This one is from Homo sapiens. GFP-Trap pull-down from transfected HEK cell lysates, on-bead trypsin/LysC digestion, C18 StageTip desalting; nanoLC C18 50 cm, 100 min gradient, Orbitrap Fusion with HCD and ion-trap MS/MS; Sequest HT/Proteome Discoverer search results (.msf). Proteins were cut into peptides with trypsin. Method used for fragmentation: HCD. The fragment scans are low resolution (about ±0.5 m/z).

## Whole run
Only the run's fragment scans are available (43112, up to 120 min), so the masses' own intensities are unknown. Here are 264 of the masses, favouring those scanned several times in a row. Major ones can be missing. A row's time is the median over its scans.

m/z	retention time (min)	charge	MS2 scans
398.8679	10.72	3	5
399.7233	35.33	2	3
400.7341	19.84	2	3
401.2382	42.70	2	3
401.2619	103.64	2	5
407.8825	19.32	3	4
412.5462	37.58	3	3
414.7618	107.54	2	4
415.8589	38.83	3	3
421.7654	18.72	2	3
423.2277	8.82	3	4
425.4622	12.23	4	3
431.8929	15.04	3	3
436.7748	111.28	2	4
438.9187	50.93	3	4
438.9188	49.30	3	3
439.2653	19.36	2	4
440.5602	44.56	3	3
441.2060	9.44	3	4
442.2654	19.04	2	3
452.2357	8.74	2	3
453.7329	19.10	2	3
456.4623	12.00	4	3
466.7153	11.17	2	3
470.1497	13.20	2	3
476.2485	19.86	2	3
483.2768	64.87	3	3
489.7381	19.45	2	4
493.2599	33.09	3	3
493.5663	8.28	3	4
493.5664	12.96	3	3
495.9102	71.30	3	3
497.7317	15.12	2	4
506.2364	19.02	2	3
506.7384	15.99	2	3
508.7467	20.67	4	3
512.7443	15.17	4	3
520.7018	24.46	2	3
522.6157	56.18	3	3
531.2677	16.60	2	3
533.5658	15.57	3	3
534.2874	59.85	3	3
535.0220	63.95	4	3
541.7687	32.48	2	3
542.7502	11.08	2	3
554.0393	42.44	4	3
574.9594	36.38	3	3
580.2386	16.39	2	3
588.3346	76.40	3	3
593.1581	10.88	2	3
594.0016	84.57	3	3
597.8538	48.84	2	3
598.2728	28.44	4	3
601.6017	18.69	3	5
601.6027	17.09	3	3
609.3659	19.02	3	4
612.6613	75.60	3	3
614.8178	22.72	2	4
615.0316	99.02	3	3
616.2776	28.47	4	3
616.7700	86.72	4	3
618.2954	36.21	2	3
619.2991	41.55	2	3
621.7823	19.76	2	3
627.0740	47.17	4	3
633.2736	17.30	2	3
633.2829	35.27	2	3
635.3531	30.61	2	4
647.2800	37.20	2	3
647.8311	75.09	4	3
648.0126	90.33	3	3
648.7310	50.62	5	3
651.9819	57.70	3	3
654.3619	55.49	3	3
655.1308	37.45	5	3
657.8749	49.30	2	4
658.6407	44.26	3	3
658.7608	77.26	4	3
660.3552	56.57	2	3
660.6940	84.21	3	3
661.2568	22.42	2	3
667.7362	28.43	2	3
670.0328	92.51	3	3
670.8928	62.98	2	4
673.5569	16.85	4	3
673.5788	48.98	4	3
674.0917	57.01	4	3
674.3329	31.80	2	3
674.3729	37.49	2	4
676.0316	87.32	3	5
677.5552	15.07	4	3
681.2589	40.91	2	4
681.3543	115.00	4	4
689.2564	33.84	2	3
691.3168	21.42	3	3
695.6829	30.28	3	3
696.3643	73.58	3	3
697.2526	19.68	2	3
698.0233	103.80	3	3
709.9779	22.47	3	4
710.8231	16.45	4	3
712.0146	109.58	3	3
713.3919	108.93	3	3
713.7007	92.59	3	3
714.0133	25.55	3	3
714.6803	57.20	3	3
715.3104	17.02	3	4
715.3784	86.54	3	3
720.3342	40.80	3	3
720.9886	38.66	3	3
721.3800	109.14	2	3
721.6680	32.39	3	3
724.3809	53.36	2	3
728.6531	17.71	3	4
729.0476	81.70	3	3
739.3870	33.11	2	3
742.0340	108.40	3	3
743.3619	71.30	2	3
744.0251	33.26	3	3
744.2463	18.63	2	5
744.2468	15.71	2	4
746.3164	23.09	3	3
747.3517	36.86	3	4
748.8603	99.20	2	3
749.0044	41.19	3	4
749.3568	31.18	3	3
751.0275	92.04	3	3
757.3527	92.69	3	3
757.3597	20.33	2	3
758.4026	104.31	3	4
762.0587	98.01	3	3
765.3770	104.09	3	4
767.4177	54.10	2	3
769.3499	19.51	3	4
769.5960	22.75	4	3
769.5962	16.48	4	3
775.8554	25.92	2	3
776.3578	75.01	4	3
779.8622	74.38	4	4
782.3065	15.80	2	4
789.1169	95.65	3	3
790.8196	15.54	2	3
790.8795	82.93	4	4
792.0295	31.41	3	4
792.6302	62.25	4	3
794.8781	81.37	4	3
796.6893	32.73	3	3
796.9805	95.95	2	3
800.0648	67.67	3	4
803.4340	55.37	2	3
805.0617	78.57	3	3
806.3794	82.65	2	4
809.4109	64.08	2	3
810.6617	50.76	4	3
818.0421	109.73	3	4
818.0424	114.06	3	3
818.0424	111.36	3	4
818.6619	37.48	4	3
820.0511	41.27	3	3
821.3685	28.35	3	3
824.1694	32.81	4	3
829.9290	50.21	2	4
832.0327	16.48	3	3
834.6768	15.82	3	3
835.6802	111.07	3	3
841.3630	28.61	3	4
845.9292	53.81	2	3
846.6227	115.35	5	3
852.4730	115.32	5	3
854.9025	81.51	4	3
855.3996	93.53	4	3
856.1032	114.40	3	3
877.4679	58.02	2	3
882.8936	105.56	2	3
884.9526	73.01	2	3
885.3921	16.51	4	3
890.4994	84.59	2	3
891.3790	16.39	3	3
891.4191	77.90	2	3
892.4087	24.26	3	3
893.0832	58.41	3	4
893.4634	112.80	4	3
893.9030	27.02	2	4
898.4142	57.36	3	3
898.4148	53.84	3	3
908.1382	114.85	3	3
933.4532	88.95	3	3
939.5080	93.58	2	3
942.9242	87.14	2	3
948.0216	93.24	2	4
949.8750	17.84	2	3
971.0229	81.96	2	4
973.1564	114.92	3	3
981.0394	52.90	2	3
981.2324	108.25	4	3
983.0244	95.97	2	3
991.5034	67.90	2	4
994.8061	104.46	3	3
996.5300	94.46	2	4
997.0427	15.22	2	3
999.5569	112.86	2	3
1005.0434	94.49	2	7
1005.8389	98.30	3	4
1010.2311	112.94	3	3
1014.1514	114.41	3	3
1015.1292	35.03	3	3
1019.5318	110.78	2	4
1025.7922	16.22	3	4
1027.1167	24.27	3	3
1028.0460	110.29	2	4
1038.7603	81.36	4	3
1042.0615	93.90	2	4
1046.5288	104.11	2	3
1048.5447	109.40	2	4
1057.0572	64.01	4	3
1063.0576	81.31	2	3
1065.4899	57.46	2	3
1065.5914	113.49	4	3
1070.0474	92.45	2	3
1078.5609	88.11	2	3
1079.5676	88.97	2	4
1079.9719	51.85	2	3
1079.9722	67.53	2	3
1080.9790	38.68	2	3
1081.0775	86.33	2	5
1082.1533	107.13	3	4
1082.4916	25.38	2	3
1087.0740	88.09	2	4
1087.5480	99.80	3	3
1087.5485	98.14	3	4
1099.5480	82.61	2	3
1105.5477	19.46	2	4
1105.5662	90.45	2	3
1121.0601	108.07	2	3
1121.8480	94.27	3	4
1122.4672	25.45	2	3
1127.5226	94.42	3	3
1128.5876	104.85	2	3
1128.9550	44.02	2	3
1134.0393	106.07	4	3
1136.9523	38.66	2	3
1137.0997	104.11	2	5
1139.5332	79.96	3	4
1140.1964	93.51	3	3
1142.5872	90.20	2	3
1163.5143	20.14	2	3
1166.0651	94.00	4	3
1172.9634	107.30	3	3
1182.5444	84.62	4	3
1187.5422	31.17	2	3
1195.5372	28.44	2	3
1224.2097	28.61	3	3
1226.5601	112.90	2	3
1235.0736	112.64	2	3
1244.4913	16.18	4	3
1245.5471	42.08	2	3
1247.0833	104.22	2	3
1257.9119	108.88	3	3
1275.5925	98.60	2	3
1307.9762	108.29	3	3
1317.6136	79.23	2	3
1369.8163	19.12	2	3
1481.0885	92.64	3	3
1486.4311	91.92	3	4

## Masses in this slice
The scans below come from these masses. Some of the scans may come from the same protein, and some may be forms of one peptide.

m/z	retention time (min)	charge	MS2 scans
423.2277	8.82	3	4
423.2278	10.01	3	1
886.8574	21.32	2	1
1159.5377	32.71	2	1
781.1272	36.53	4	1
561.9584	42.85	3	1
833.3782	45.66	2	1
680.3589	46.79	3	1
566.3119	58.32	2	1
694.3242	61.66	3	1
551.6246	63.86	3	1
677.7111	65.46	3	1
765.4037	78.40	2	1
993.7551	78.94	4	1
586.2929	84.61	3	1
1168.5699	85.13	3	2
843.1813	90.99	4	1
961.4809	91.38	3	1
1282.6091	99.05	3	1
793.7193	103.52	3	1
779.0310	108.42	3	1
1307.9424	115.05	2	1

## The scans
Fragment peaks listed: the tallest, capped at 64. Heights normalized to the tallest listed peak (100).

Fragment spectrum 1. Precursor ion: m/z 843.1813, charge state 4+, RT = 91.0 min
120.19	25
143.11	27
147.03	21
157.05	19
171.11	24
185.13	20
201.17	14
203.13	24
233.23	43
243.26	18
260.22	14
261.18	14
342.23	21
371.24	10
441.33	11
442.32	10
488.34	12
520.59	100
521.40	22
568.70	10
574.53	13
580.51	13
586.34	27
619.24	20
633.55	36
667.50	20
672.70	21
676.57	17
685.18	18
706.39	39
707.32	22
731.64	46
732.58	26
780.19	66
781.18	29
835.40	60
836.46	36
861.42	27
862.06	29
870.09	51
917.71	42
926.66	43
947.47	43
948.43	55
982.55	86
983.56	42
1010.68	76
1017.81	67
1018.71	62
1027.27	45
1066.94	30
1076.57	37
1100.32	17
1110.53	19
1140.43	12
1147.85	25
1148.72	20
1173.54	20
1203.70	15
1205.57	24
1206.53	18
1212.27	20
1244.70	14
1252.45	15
Suggested sequence: QMAQPFHREDQLGLSLLSLEQLESEETLK (confidence 0.90)
Identified fragments:
- 120.19: F immonium
- 147.03: y1
- 243.26: y2-NH3 or b2-NH3
- 260.22: y2
- 441.33: b4-H2O
- 580.51: b15+++
- 619.24: y5
- 706.39: y6
- 707.32: y6 isotope
- 835.40: y7
- 836.46: y7 isotope
- 870.09: b15++
- 917.71: b16-H2O++ or b24+++
- 926.66: b16++
- 948.43: y8
- 1076.57: y9
- 1147.85: b20++
- 1205.57: y10
- 1206.53: y10 isotope

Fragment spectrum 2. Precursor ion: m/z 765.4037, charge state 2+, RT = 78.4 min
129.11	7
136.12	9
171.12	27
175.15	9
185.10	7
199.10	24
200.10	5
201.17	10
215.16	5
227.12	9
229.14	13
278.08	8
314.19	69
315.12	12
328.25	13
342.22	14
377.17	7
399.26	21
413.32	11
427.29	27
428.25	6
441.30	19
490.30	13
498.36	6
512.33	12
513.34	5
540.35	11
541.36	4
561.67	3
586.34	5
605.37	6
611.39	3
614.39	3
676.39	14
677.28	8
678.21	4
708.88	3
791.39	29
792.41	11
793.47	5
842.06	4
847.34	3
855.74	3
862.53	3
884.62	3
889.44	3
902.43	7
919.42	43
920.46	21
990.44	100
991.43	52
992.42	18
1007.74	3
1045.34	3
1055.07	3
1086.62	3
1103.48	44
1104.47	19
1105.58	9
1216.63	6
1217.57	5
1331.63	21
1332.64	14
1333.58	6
Suggested sequence: VVDLLAQDADIVCR (confidence 0.90)
Identified fragments:
- 171.12: a2
- 175.15: y1
- 199.10: b2
- 278.08: y2
- 314.19: b3
- 377.17: y3
- 399.26: a4
- 427.29: b4
- 428.25: b4 isotope
- 490.30: y4
- 512.33: a5
- 540.35: b5
- 541.36: b5 isotope
- 605.37: y5
- 611.39: b6
- 676.39: y6
- 677.28: y6 isotope
- 791.39: y7
- 792.41: y7 isotope
- 902.43: y8-NH3
- 919.42: y8
- 920.46: y8 isotope
- 990.44: y9
- 991.43: y9 isotope
- 1086.62: y10-NH3
- 1103.48: y10
- 1104.47: y10 isotope
- 1216.63: y11
- 1217.57: y11 isotope
- 1331.63: y12
- 1332.64: y12 isotope

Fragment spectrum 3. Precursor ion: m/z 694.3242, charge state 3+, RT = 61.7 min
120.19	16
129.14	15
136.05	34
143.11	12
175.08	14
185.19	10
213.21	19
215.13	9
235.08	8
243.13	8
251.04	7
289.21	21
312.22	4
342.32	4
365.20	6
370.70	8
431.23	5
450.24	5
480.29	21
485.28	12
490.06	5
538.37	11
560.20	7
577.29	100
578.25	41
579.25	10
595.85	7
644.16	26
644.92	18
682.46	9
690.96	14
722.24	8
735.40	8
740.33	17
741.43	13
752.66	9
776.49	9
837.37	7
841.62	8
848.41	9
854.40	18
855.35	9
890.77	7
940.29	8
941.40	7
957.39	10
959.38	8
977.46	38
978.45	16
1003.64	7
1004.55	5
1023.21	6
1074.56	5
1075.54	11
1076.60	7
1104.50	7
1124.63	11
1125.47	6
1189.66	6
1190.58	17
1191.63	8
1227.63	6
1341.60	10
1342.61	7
Suggested sequence: AAGSPHLTLEFCNYPSSMR (confidence 0.90)
Identified fragments:
- 120.19: F immonium
- 136.05: Y immonium
- 143.11: b2
- 175.08: y1
- 289.21: y5++ or y2-NH3
- 370.70: y6++
- 480.29: y4
- 560.20: y5-NH3
- 577.29: y5
- 578.25: y5 isotope
- 722.24: y6-H2O
- 735.40: b8
- 740.33: y6
- 752.66: b14++
- 837.37: y7-NH3
- 848.41: b9
- 854.40: y7
- 855.35: y7 isotope
- 940.29: y8-NH3
- 957.39: y8
- 977.46: b10
- 978.45: b10 isotope
- 1104.50: y9
- 1124.63: b11
- 1125.47: b11 isotope
- 1227.63: b12
- 1341.60: b13
- 1342.61: b13 isotope

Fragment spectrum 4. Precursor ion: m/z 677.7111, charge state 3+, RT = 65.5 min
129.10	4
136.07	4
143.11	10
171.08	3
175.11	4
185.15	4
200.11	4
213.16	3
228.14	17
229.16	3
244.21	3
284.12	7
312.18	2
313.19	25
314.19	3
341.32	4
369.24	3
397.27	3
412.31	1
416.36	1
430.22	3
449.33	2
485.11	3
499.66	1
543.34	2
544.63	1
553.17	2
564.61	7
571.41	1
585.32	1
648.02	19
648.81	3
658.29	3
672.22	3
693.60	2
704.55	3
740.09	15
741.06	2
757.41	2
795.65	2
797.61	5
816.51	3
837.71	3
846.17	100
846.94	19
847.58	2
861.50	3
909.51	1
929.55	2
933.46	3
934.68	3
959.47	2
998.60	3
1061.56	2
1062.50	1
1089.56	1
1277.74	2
Suggested sequence: LGGIPDALPTVAAPRPVCQR (confidence 0.90)
Identified fragments:
- 143.11: a2
- 171.08: b2
- 175.11: y1
- 200.11: a3
- 228.14: b3
- 341.32: b4
- 648.02: y12++
- 704.55: y13++
- 740.09: y14++
- 797.61: y15++
- 816.51: b9-H2O
- 846.17: y16++

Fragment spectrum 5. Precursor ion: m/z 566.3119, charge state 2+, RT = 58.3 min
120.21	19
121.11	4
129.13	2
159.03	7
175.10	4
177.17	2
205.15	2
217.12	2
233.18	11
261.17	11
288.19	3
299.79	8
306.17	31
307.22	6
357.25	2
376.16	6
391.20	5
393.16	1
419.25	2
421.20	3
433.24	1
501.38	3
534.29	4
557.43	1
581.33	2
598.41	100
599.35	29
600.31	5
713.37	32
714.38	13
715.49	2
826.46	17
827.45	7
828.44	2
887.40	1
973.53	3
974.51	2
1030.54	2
Suggested sequence: LENKLIDMR (confidence 0.95)
Identified fragments:
- 175.10: y1
- 288.19: y2-H2O
- 299.79: b5++
- 306.17: y2
- 421.20: y3
- 534.29: y4
- 581.33: b5-NH3
- 598.41: b5
- 599.35: b5 isotope
- 826.46: b7
- 827.45: b7 isotope

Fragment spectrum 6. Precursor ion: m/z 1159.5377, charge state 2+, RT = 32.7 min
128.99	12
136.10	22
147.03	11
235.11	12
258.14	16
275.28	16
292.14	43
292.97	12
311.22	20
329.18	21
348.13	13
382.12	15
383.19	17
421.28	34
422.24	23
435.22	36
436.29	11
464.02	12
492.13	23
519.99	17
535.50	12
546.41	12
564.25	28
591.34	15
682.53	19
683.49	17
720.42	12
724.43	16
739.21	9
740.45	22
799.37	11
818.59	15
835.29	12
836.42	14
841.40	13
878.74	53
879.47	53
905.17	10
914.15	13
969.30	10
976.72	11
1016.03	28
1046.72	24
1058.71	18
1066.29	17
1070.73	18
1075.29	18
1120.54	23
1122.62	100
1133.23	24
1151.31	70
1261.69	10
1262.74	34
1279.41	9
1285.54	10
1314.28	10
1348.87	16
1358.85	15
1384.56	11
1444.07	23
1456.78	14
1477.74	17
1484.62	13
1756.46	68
Suggested sequence: YQEAAPNVANNTGPHAASCFGAK (confidence 0.90)
Identified fragments:
- 147.03: y1
- 258.14: y3-NH3
- 275.28: y3
- 292.14: b2
- 421.28: b3
- 492.13: b4
- 546.41: b5-NH3
- 818.59: b16++
- 878.74: y18++
- 914.15: y19++
- 1058.71: b10

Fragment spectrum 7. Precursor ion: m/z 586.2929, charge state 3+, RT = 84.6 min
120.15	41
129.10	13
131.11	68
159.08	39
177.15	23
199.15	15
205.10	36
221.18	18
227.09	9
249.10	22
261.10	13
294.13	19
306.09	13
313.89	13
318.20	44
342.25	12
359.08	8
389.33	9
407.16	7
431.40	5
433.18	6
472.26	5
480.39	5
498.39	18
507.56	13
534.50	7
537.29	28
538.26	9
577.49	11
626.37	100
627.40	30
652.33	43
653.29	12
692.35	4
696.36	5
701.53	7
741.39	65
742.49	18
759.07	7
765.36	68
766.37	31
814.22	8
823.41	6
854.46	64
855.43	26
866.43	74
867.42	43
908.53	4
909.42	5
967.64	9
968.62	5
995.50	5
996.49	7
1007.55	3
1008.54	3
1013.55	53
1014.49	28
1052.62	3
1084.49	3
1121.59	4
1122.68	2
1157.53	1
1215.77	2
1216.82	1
Suggested sequence: no reliable match

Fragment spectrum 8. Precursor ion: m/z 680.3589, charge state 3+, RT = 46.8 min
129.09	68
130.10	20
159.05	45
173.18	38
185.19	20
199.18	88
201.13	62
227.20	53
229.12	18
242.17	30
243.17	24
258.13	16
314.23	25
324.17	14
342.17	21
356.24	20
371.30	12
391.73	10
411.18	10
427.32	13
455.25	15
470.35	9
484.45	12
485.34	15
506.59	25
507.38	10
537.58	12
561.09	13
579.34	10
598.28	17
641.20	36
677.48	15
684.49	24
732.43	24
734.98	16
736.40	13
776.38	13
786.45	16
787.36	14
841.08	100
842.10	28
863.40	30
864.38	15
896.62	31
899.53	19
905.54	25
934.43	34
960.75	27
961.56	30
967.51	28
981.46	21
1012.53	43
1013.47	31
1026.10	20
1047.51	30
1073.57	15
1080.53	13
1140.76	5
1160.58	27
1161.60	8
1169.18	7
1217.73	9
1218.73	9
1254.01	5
Suggested sequence: no confident match

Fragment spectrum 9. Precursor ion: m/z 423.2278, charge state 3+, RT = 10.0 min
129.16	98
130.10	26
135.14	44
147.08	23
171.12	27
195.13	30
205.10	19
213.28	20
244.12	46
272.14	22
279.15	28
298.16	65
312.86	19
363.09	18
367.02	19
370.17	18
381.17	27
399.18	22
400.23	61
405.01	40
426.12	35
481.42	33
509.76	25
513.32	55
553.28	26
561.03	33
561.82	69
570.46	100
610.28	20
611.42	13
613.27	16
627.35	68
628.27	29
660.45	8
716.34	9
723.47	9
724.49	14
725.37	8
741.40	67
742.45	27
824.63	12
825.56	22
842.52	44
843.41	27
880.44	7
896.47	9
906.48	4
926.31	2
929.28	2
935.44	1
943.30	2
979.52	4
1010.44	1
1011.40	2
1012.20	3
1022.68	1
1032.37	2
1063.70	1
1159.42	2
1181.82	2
Suggested sequence: KCGHTNNLRPK (confidence 0.90)
Identified fragments:
- 129.16: y1-H2O
- 147.08: y1
- 244.12: y2
- 272.14: b3-NH3
- 400.23: y3
- 426.12: b4
- 481.42: y8-H2O++
- 509.76: y9-H2O++
- 513.32: y4
- 561.03: b10++
- 570.46: y10++
- 627.35: y5
- 628.27: y5 isotope
- 741.40: y6
- 742.45: y6 isotope
- 842.52: y7
- 843.41: y7 isotope
- 979.52: y8

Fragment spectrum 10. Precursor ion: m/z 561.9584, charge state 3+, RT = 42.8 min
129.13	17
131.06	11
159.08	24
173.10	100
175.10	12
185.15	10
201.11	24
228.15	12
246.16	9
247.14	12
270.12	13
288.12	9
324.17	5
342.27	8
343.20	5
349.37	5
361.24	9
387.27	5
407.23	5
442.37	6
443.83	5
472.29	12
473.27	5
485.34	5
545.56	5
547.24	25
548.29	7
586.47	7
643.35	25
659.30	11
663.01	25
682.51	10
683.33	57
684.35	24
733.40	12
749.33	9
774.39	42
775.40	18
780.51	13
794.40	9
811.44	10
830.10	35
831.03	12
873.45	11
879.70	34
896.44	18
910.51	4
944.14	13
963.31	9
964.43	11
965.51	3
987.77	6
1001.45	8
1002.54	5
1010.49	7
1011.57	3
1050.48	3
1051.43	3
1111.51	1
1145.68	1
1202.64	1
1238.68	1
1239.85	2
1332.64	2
Suggested sequence: RLEPFMVQPNPEAR (confidence 0.99)
Identified fragments:
- 129.13: a1
- 175.10: y1
- 228.15: y2-H2O
- 246.16: y2
- 270.12: b2
- 342.27: y6++
- 472.29: y4
- 643.35: b5 or y11++
- 683.33: y6
- 684.35: y6 isotope
- 774.39: b6
- 775.40: b6 isotope
- 794.40: y7-NH3
- 811.44: y7
- 873.45: b7
- 910.51: y8
- 1001.45: b8
- 1002.54: b8 isotope

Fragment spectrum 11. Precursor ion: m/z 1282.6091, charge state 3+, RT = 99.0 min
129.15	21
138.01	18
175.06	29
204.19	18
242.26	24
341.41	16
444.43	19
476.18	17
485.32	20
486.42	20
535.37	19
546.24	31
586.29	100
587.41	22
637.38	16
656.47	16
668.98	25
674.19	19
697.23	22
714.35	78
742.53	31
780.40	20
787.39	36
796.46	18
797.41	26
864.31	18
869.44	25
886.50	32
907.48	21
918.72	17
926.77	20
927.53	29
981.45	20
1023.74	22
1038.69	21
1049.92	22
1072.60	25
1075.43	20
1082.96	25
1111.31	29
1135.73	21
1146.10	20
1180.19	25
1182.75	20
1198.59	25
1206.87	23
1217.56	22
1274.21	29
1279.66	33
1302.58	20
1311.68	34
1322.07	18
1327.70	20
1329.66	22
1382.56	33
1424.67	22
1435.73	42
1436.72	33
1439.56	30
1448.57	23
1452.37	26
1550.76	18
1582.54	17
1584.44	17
Suggested sequence: none found

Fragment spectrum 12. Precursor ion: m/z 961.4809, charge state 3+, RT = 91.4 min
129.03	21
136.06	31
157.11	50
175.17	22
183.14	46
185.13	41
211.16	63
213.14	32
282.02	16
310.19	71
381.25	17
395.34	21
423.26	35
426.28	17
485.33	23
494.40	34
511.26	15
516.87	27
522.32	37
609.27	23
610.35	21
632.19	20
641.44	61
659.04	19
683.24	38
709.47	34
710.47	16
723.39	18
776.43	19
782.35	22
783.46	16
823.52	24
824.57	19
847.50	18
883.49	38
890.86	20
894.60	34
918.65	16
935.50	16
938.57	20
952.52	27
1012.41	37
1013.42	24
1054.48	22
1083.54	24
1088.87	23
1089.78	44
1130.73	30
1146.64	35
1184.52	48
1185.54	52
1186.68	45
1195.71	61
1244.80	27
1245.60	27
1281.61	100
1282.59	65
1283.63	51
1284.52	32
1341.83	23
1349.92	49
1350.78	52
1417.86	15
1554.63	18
Suggested sequence: AIPLVLVSGNHDIGNTPTAETVEEFCR (confidence 0.90)
Identified fragments:
- 157.11: a2 or y1-H2O
- 175.17: y1
- 185.13: b2
- 213.14: y3++
- 395.34: b4
- 494.40: b5
- 641.44: y11++
- 683.24: y5
- 782.35: y6
- 883.49: y7
- 1012.41: y8
- 1013.42: y8 isotope
- 1083.54: y9
- 1088.87: y20++
- 1184.52: y10
- 1244.80: y23++
- 1281.61: y11
- 1282.59: y11 isotope
- 1349.92: y25++

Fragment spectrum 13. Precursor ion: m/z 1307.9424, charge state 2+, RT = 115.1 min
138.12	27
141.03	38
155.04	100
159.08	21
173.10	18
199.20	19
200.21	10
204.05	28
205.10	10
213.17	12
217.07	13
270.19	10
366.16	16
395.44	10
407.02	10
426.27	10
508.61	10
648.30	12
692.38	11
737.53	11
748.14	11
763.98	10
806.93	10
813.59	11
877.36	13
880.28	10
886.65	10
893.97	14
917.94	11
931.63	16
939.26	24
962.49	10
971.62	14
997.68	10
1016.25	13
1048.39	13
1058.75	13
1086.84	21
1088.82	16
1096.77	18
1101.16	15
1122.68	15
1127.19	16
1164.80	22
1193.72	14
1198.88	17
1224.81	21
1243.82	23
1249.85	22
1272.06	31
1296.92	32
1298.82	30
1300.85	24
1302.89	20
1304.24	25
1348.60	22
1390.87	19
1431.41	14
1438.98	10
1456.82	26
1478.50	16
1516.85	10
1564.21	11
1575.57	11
Suggested sequence: none found

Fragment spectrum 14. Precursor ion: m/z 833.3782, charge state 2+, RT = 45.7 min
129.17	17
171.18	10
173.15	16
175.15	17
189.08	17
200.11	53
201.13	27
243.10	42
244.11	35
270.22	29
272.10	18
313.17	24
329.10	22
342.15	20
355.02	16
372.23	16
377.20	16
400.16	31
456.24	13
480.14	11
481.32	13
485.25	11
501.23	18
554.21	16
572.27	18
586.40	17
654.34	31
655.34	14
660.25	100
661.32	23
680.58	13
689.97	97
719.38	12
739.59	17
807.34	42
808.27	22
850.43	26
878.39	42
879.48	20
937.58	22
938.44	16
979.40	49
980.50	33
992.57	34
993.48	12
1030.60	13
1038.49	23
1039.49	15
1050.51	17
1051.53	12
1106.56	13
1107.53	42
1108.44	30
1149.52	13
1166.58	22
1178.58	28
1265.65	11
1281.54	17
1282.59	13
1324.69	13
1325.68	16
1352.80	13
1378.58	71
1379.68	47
Suggested sequence: TSVPCAGATAFPADSDR (confidence 0.90)
Identified fragments:
- 175.15: y1
- 189.08: b2
- 270.22: b3-H2O
- 272.10: y2-H2O
- 377.20: y3
- 554.21: y11++
- 660.25: y6
- 661.32: y6 isotope
- 689.97: y14++
- 739.59: y15++
- 807.34: y7
- 808.27: y7 isotope
- 878.39: y8
- 879.48: y8 isotope
- 979.40: y9
- 980.50: y9 isotope
- 1050.51: y10
- 1051.53: y10 isotope
- 1107.53: y11
- 1108.44: y11 isotope
- 1178.58: y12
- 1281.54: y13
- 1282.59: y13 isotope
- 1378.58: y14
- 1379.68: y14 isotope

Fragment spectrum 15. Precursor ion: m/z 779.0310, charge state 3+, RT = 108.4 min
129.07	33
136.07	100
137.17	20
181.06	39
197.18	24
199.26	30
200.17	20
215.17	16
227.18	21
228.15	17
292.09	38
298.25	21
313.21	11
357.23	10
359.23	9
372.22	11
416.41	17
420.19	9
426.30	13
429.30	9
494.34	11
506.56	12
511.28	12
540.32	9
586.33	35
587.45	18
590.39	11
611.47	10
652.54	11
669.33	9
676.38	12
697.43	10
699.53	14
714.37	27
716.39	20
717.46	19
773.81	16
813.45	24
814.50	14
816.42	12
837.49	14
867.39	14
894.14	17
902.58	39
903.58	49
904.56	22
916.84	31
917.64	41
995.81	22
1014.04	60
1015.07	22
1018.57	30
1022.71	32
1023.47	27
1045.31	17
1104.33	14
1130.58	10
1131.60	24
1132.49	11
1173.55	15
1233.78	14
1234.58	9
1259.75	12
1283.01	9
Suggested sequence: YQQELEEEIKELYENFCK (confidence 0.90)
Identified fragments:
- 129.07: y1-H2O
- 136.07: Y immonium
- 199.26: y3++
- 292.09: b2
- 420.19: b3
- 511.28: y4
- 837.49: y13++
- 894.14: y14++
- 1022.71: y16++
- 1045.31: y8
- 1173.55: y9

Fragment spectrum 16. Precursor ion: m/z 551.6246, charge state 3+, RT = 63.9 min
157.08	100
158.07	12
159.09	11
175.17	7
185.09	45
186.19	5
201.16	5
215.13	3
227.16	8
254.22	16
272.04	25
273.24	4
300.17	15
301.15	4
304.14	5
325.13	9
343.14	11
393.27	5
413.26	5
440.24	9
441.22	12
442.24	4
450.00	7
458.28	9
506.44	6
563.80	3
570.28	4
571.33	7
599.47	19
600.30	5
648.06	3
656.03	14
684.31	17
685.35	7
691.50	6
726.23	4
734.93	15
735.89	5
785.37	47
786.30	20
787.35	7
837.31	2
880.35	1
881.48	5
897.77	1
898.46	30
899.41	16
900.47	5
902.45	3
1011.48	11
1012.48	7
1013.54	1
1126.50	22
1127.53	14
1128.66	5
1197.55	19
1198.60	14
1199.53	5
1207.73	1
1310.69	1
Suggested sequence: ALSAIADLLTNEHER (confidence 0.99)
Identified fragments:
- 157.08: a2 or y1-H2O
- 175.17: y1
- 185.09: b2
- 272.04: b3
- 300.17: y7+++
- 304.14: y2
- 325.13: b4-H2O
- 343.14: b4
- 393.27: y6++
- 441.22: y3
- 442.24: y3 isotope
- 506.44: y8++
- 563.80: y9++
- 570.28: y4
- 599.47: y10++
- 656.03: y11++
- 684.31: y5
- 685.35: y5 isotope
- 691.50: y12++
- 734.93: y13++
- 785.37: y6
- 786.30: y6 isotope
- 881.48: y7-NH3
- 898.46: y7
- 899.41: y7 isotope
- 1011.48: y8
- 1012.48: y8 isotope
- 1126.50: y9
- 1127.53: y9 isotope
- 1197.55: y10
- 1198.60: y10 isotope
- 1310.69: y11

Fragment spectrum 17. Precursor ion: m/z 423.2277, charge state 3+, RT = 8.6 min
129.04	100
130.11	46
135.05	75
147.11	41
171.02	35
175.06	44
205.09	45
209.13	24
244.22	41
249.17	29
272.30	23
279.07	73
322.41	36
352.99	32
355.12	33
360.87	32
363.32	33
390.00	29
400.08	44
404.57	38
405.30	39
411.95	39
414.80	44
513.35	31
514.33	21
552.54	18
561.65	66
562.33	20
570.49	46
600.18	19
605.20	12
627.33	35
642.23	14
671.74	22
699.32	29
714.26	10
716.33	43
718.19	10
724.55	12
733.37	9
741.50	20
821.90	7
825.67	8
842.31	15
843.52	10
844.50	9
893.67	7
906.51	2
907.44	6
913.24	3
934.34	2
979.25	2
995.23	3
The same precursor as scan 9. Shared peaks include that scan's y1, y2, y3, y4, y5, y6, y7 and y10++.
Suggested sequence: KCGHTNNLRPK (confidence 0.90)
Identified fragments:
- 129.04: y1-H2O
- 147.11: y1
- 244.22: y2
- 400.08: y3
- 513.35: y4
- 552.54: b10-H2O++
- 561.65: b10++
- 570.49: y10++
- 627.33: y5
- 741.50: y6
- 842.31: y7

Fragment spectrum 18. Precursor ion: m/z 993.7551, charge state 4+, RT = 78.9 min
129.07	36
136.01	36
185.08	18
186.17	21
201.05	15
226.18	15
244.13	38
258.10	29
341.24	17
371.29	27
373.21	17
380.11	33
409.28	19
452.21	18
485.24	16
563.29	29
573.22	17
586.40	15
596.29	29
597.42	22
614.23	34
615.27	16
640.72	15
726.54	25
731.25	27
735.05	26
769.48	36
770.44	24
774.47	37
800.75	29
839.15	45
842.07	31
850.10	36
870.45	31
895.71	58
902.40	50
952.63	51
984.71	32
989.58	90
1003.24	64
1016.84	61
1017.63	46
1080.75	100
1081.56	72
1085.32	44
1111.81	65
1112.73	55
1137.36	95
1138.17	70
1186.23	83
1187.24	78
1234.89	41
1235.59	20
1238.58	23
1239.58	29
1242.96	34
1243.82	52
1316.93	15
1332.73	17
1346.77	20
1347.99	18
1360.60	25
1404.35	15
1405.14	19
Suggested sequence: QELNEPPKQSTSFLVLQEILESEEKGDPN[Deamidated]KPSGFR (confidence 0.30); else QELNEPPKQSTSFLVLQ[Deamidated]EILESEEKGDPNKPSGFR (confidence 0.10); else QELNEPPKQSTSFLVLQEILESEEKGDPNKPSGFR at M+1 (confidence 0.05)
Identified fragments, taking the likeliest candidate:
- 186.17: b3++
- 258.10: b2
- 371.29: b3
- 452.21: y8++
- 485.24: b4
- 563.29: y5
- 596.29: b5-H2O
- 614.23: b5
- 615.27: b5 isotope
- 731.25: y13++
- 800.75: b14++
- 850.10: b15++
- 952.63: y17++
- 989.58: precursor-H2O++++
- 1016.84: y18++
- 1137.36: b30+++ or y20++
- 1235.59: b11-NH3
- 1243.82: y22++
- 1316.93: y23++
- 1332.73: y12
- 1360.60: y24++

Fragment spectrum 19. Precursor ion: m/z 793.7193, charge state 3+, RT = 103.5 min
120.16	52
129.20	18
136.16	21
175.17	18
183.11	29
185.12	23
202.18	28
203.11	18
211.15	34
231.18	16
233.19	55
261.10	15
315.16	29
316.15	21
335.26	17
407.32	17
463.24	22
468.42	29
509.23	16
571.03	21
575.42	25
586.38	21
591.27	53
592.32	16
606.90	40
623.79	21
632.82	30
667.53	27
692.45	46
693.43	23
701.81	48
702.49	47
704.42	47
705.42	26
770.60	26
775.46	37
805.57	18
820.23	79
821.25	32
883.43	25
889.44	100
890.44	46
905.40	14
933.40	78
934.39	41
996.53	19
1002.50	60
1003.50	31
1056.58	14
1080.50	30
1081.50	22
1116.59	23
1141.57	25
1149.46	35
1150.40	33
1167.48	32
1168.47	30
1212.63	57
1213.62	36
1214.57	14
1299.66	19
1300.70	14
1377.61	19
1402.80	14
Suggested sequence: HSTYDTDLFSPLLNAIQQGCR (confidence 0.90)
Identified fragments:
- 120.16: F immonium
- 136.16: Y immonium
- 175.17: y1
- 261.10: y2-NH3
- 335.26: y3
- 463.24: y4
- 575.42: b10-H2O++
- 591.27: y5
- 592.32: y5 isotope
- 606.90: y11++
- 623.79: b11-H2O++
- 632.82: b11++
- 704.42: y6
- 705.42: y6 isotope
- 775.46: y7
- 820.23: b7
- 821.25: b7 isotope
- 889.44: y8
- 890.44: y8 isotope
- 905.40: a8
- 933.40: b8
- 934.39: b8 isotope
- 1002.50: y9
- 1003.50: y9 isotope
- 1080.50: b9
- 1081.50: b9 isotope
- 1149.46: b10-H2O
- 1167.48: b10
- 1168.47: b10 isotope
- 1212.63: y11
- 1213.62: y11 isotope
- 1299.66: y12
- 1300.70: y12 isotope
- 1377.61: b12

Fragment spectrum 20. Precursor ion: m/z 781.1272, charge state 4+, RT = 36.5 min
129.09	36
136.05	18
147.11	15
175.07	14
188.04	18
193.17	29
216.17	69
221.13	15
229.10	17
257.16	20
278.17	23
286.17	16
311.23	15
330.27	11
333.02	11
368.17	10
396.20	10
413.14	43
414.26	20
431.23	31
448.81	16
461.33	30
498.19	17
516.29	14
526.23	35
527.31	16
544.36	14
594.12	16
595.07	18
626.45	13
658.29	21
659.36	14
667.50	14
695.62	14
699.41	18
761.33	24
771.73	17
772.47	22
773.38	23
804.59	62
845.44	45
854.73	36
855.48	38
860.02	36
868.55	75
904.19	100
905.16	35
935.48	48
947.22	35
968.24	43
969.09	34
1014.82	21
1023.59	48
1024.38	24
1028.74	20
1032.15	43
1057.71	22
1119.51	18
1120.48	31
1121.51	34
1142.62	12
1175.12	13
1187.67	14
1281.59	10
Suggested sequence: NTNTINN[Deamidated]GTQQQAQSMTTTIKPGDDWKK (confidence 0.75); else NTNTIN[Deamidated]NGTQQQAQSMTTTIKPGDDWKK (confidence 0.20)
Identified fragments, taking the likeliest candidate:
- 129.09: y1-H2O
- 147.11: y1
- 188.04: a2
- 216.17: b2
- 257.16: y2-H2O
- 330.27: b3
- 413.14: b4-H2O
- 431.23: b4
- 461.33: y3
- 516.29: a5
- 526.23: b5-H2O
- 544.36: b5
- 658.29: b6
- 695.62: y12++
- 773.38: b7
- 804.59: y14++
- 845.44: y7
- 868.55: y15++
- 904.19: y16++
- 968.24: y17++ or b18++
- 1032.15: y18++
- 1175.12: y21++

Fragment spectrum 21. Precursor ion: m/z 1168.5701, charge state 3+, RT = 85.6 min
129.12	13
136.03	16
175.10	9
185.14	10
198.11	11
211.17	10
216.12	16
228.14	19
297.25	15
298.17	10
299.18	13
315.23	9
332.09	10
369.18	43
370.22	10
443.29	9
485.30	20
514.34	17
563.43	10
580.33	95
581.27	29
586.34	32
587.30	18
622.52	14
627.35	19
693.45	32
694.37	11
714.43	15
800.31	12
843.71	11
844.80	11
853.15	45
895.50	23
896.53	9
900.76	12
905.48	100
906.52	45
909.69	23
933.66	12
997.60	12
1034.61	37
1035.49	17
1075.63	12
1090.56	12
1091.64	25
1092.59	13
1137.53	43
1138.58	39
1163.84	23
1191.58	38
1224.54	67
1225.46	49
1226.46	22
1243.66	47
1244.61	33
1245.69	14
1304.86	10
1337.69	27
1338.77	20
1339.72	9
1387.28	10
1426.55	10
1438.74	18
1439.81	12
Suggested sequence: VQAEYNSIKGTPSEAEIFTTLSCEPDIPNPPR (confidence 0.90)
Identified fragments:
- 136.03: Y immonium
- 175.10: y1
- 185.14: y3++
- 211.17: b2-NH3
- 228.14: b2
- 299.18: b3
- 369.18: y3
- 370.22: y3 isotope
- 580.33: y5
- 581.27: y5 isotope
- 693.45: y6
- 694.37: y6 isotope
- 853.15: b16++
- 900.76: y16++ or b17-H2O++
- 905.48: y8 or b8
- 909.69: b17++
- 1034.61: y9
- 1035.49: y9 isotope
- 1090.56: b10
- 1137.53: y10
- 1138.58: y10 isotope
- 1191.58: b11
- 1224.54: y11
- 1225.46: y11 isotope
- 1337.69: y12
- 1338.77: y12 isotope
- 1438.74: y13
- 1439.81: y13 isotope

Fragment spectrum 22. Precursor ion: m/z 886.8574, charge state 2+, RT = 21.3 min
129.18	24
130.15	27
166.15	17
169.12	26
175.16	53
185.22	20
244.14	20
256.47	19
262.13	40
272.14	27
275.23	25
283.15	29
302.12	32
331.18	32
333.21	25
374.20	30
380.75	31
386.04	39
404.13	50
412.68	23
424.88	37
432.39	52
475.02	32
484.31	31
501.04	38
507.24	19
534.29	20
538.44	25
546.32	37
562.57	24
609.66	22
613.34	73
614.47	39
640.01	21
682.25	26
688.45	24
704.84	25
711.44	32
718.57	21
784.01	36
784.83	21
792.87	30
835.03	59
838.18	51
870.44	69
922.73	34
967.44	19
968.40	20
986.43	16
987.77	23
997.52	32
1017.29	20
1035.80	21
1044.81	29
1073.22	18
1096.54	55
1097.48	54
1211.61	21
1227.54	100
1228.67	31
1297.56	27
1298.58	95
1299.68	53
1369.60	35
Suggested sequence: AACSAAAMEEDSEASSSR (confidence 0.90)
Identified fragments:
- 175.16: y1
- 244.14: y2-H2O
- 262.13: y2
- 333.21: b4
- 404.13: b5
- 475.02: b6
- 484.31: y9++
- 507.24: y5
- 546.32: b7
- 838.18: y8
- 967.44: y9
- 1096.54: y10
- 1227.54: y11
- 1228.67: y11 isotope
- 1298.58: y12
- 1299.68: y12 isotope
- 1369.60: y13

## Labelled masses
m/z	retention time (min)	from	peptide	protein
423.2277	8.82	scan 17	KCGHTNNLRPK	UBA52
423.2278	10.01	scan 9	KCGHTNNLRPK	UBA52
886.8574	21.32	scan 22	AACSAAAMEEDSEASSSR	UBE3A
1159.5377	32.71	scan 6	YQEAAPNVANNTGPHAASCFGAK	CTNND1
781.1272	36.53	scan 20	NTNTINN[Deamidated]GTQQQAQSMTTTIKPGDDWKK (site uncertain)	DDX6
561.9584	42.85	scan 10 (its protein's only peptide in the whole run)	RLEPFMVQPNPEAR	TULP3 (rests on one peptide)
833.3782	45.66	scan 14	TSVPCAGATAFPADSDR	ATG4B
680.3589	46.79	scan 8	not assigned	-
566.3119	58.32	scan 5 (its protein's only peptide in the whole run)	LENKLIDMR	KIF13A (rests on one peptide)
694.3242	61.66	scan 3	AAGSPHLTLEFCNYPSSMR	TOE1
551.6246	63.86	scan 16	ALSAIADLLTNEHER	CTNND1
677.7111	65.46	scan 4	LGGIPDALPTVAAPRPVCQR	PDCD2L
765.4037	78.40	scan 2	VVDLLAQDADIVCR	ADSS2
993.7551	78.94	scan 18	QELNEPPKQSTSFLVLQEILESEEKGDPN[Deamidated]KPSGFR (only a guess)	PDLIM1, if the peptide is right
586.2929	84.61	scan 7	not assigned	-
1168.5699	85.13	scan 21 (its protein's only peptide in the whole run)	VQAEYNSIKGTPSEAEIFTTLSCEPDIPNPPR	FNDC3A (rests on one peptide)
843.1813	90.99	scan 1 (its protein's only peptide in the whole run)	QMAQPFHREDQLGLSLLSLEQLESEETLK	ERCC2 (rests on one peptide)
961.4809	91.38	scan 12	AIPLVLVSGNHDIGNTPTAETVEEFCR	CPPED1
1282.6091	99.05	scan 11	not assigned	-
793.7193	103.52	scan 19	HSTYDTDLFSPLLNAIQQGCR	AARS2
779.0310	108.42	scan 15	YQQELEEEIKELYENFCK	ATL3
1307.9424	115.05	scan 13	not assigned	-

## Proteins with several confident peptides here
- Scans 6 and 16: 2 peptides of Catenin delta-1 (CTNND1, O60716). These scans cover residues 600-622 and 711-725 of its 968 residues.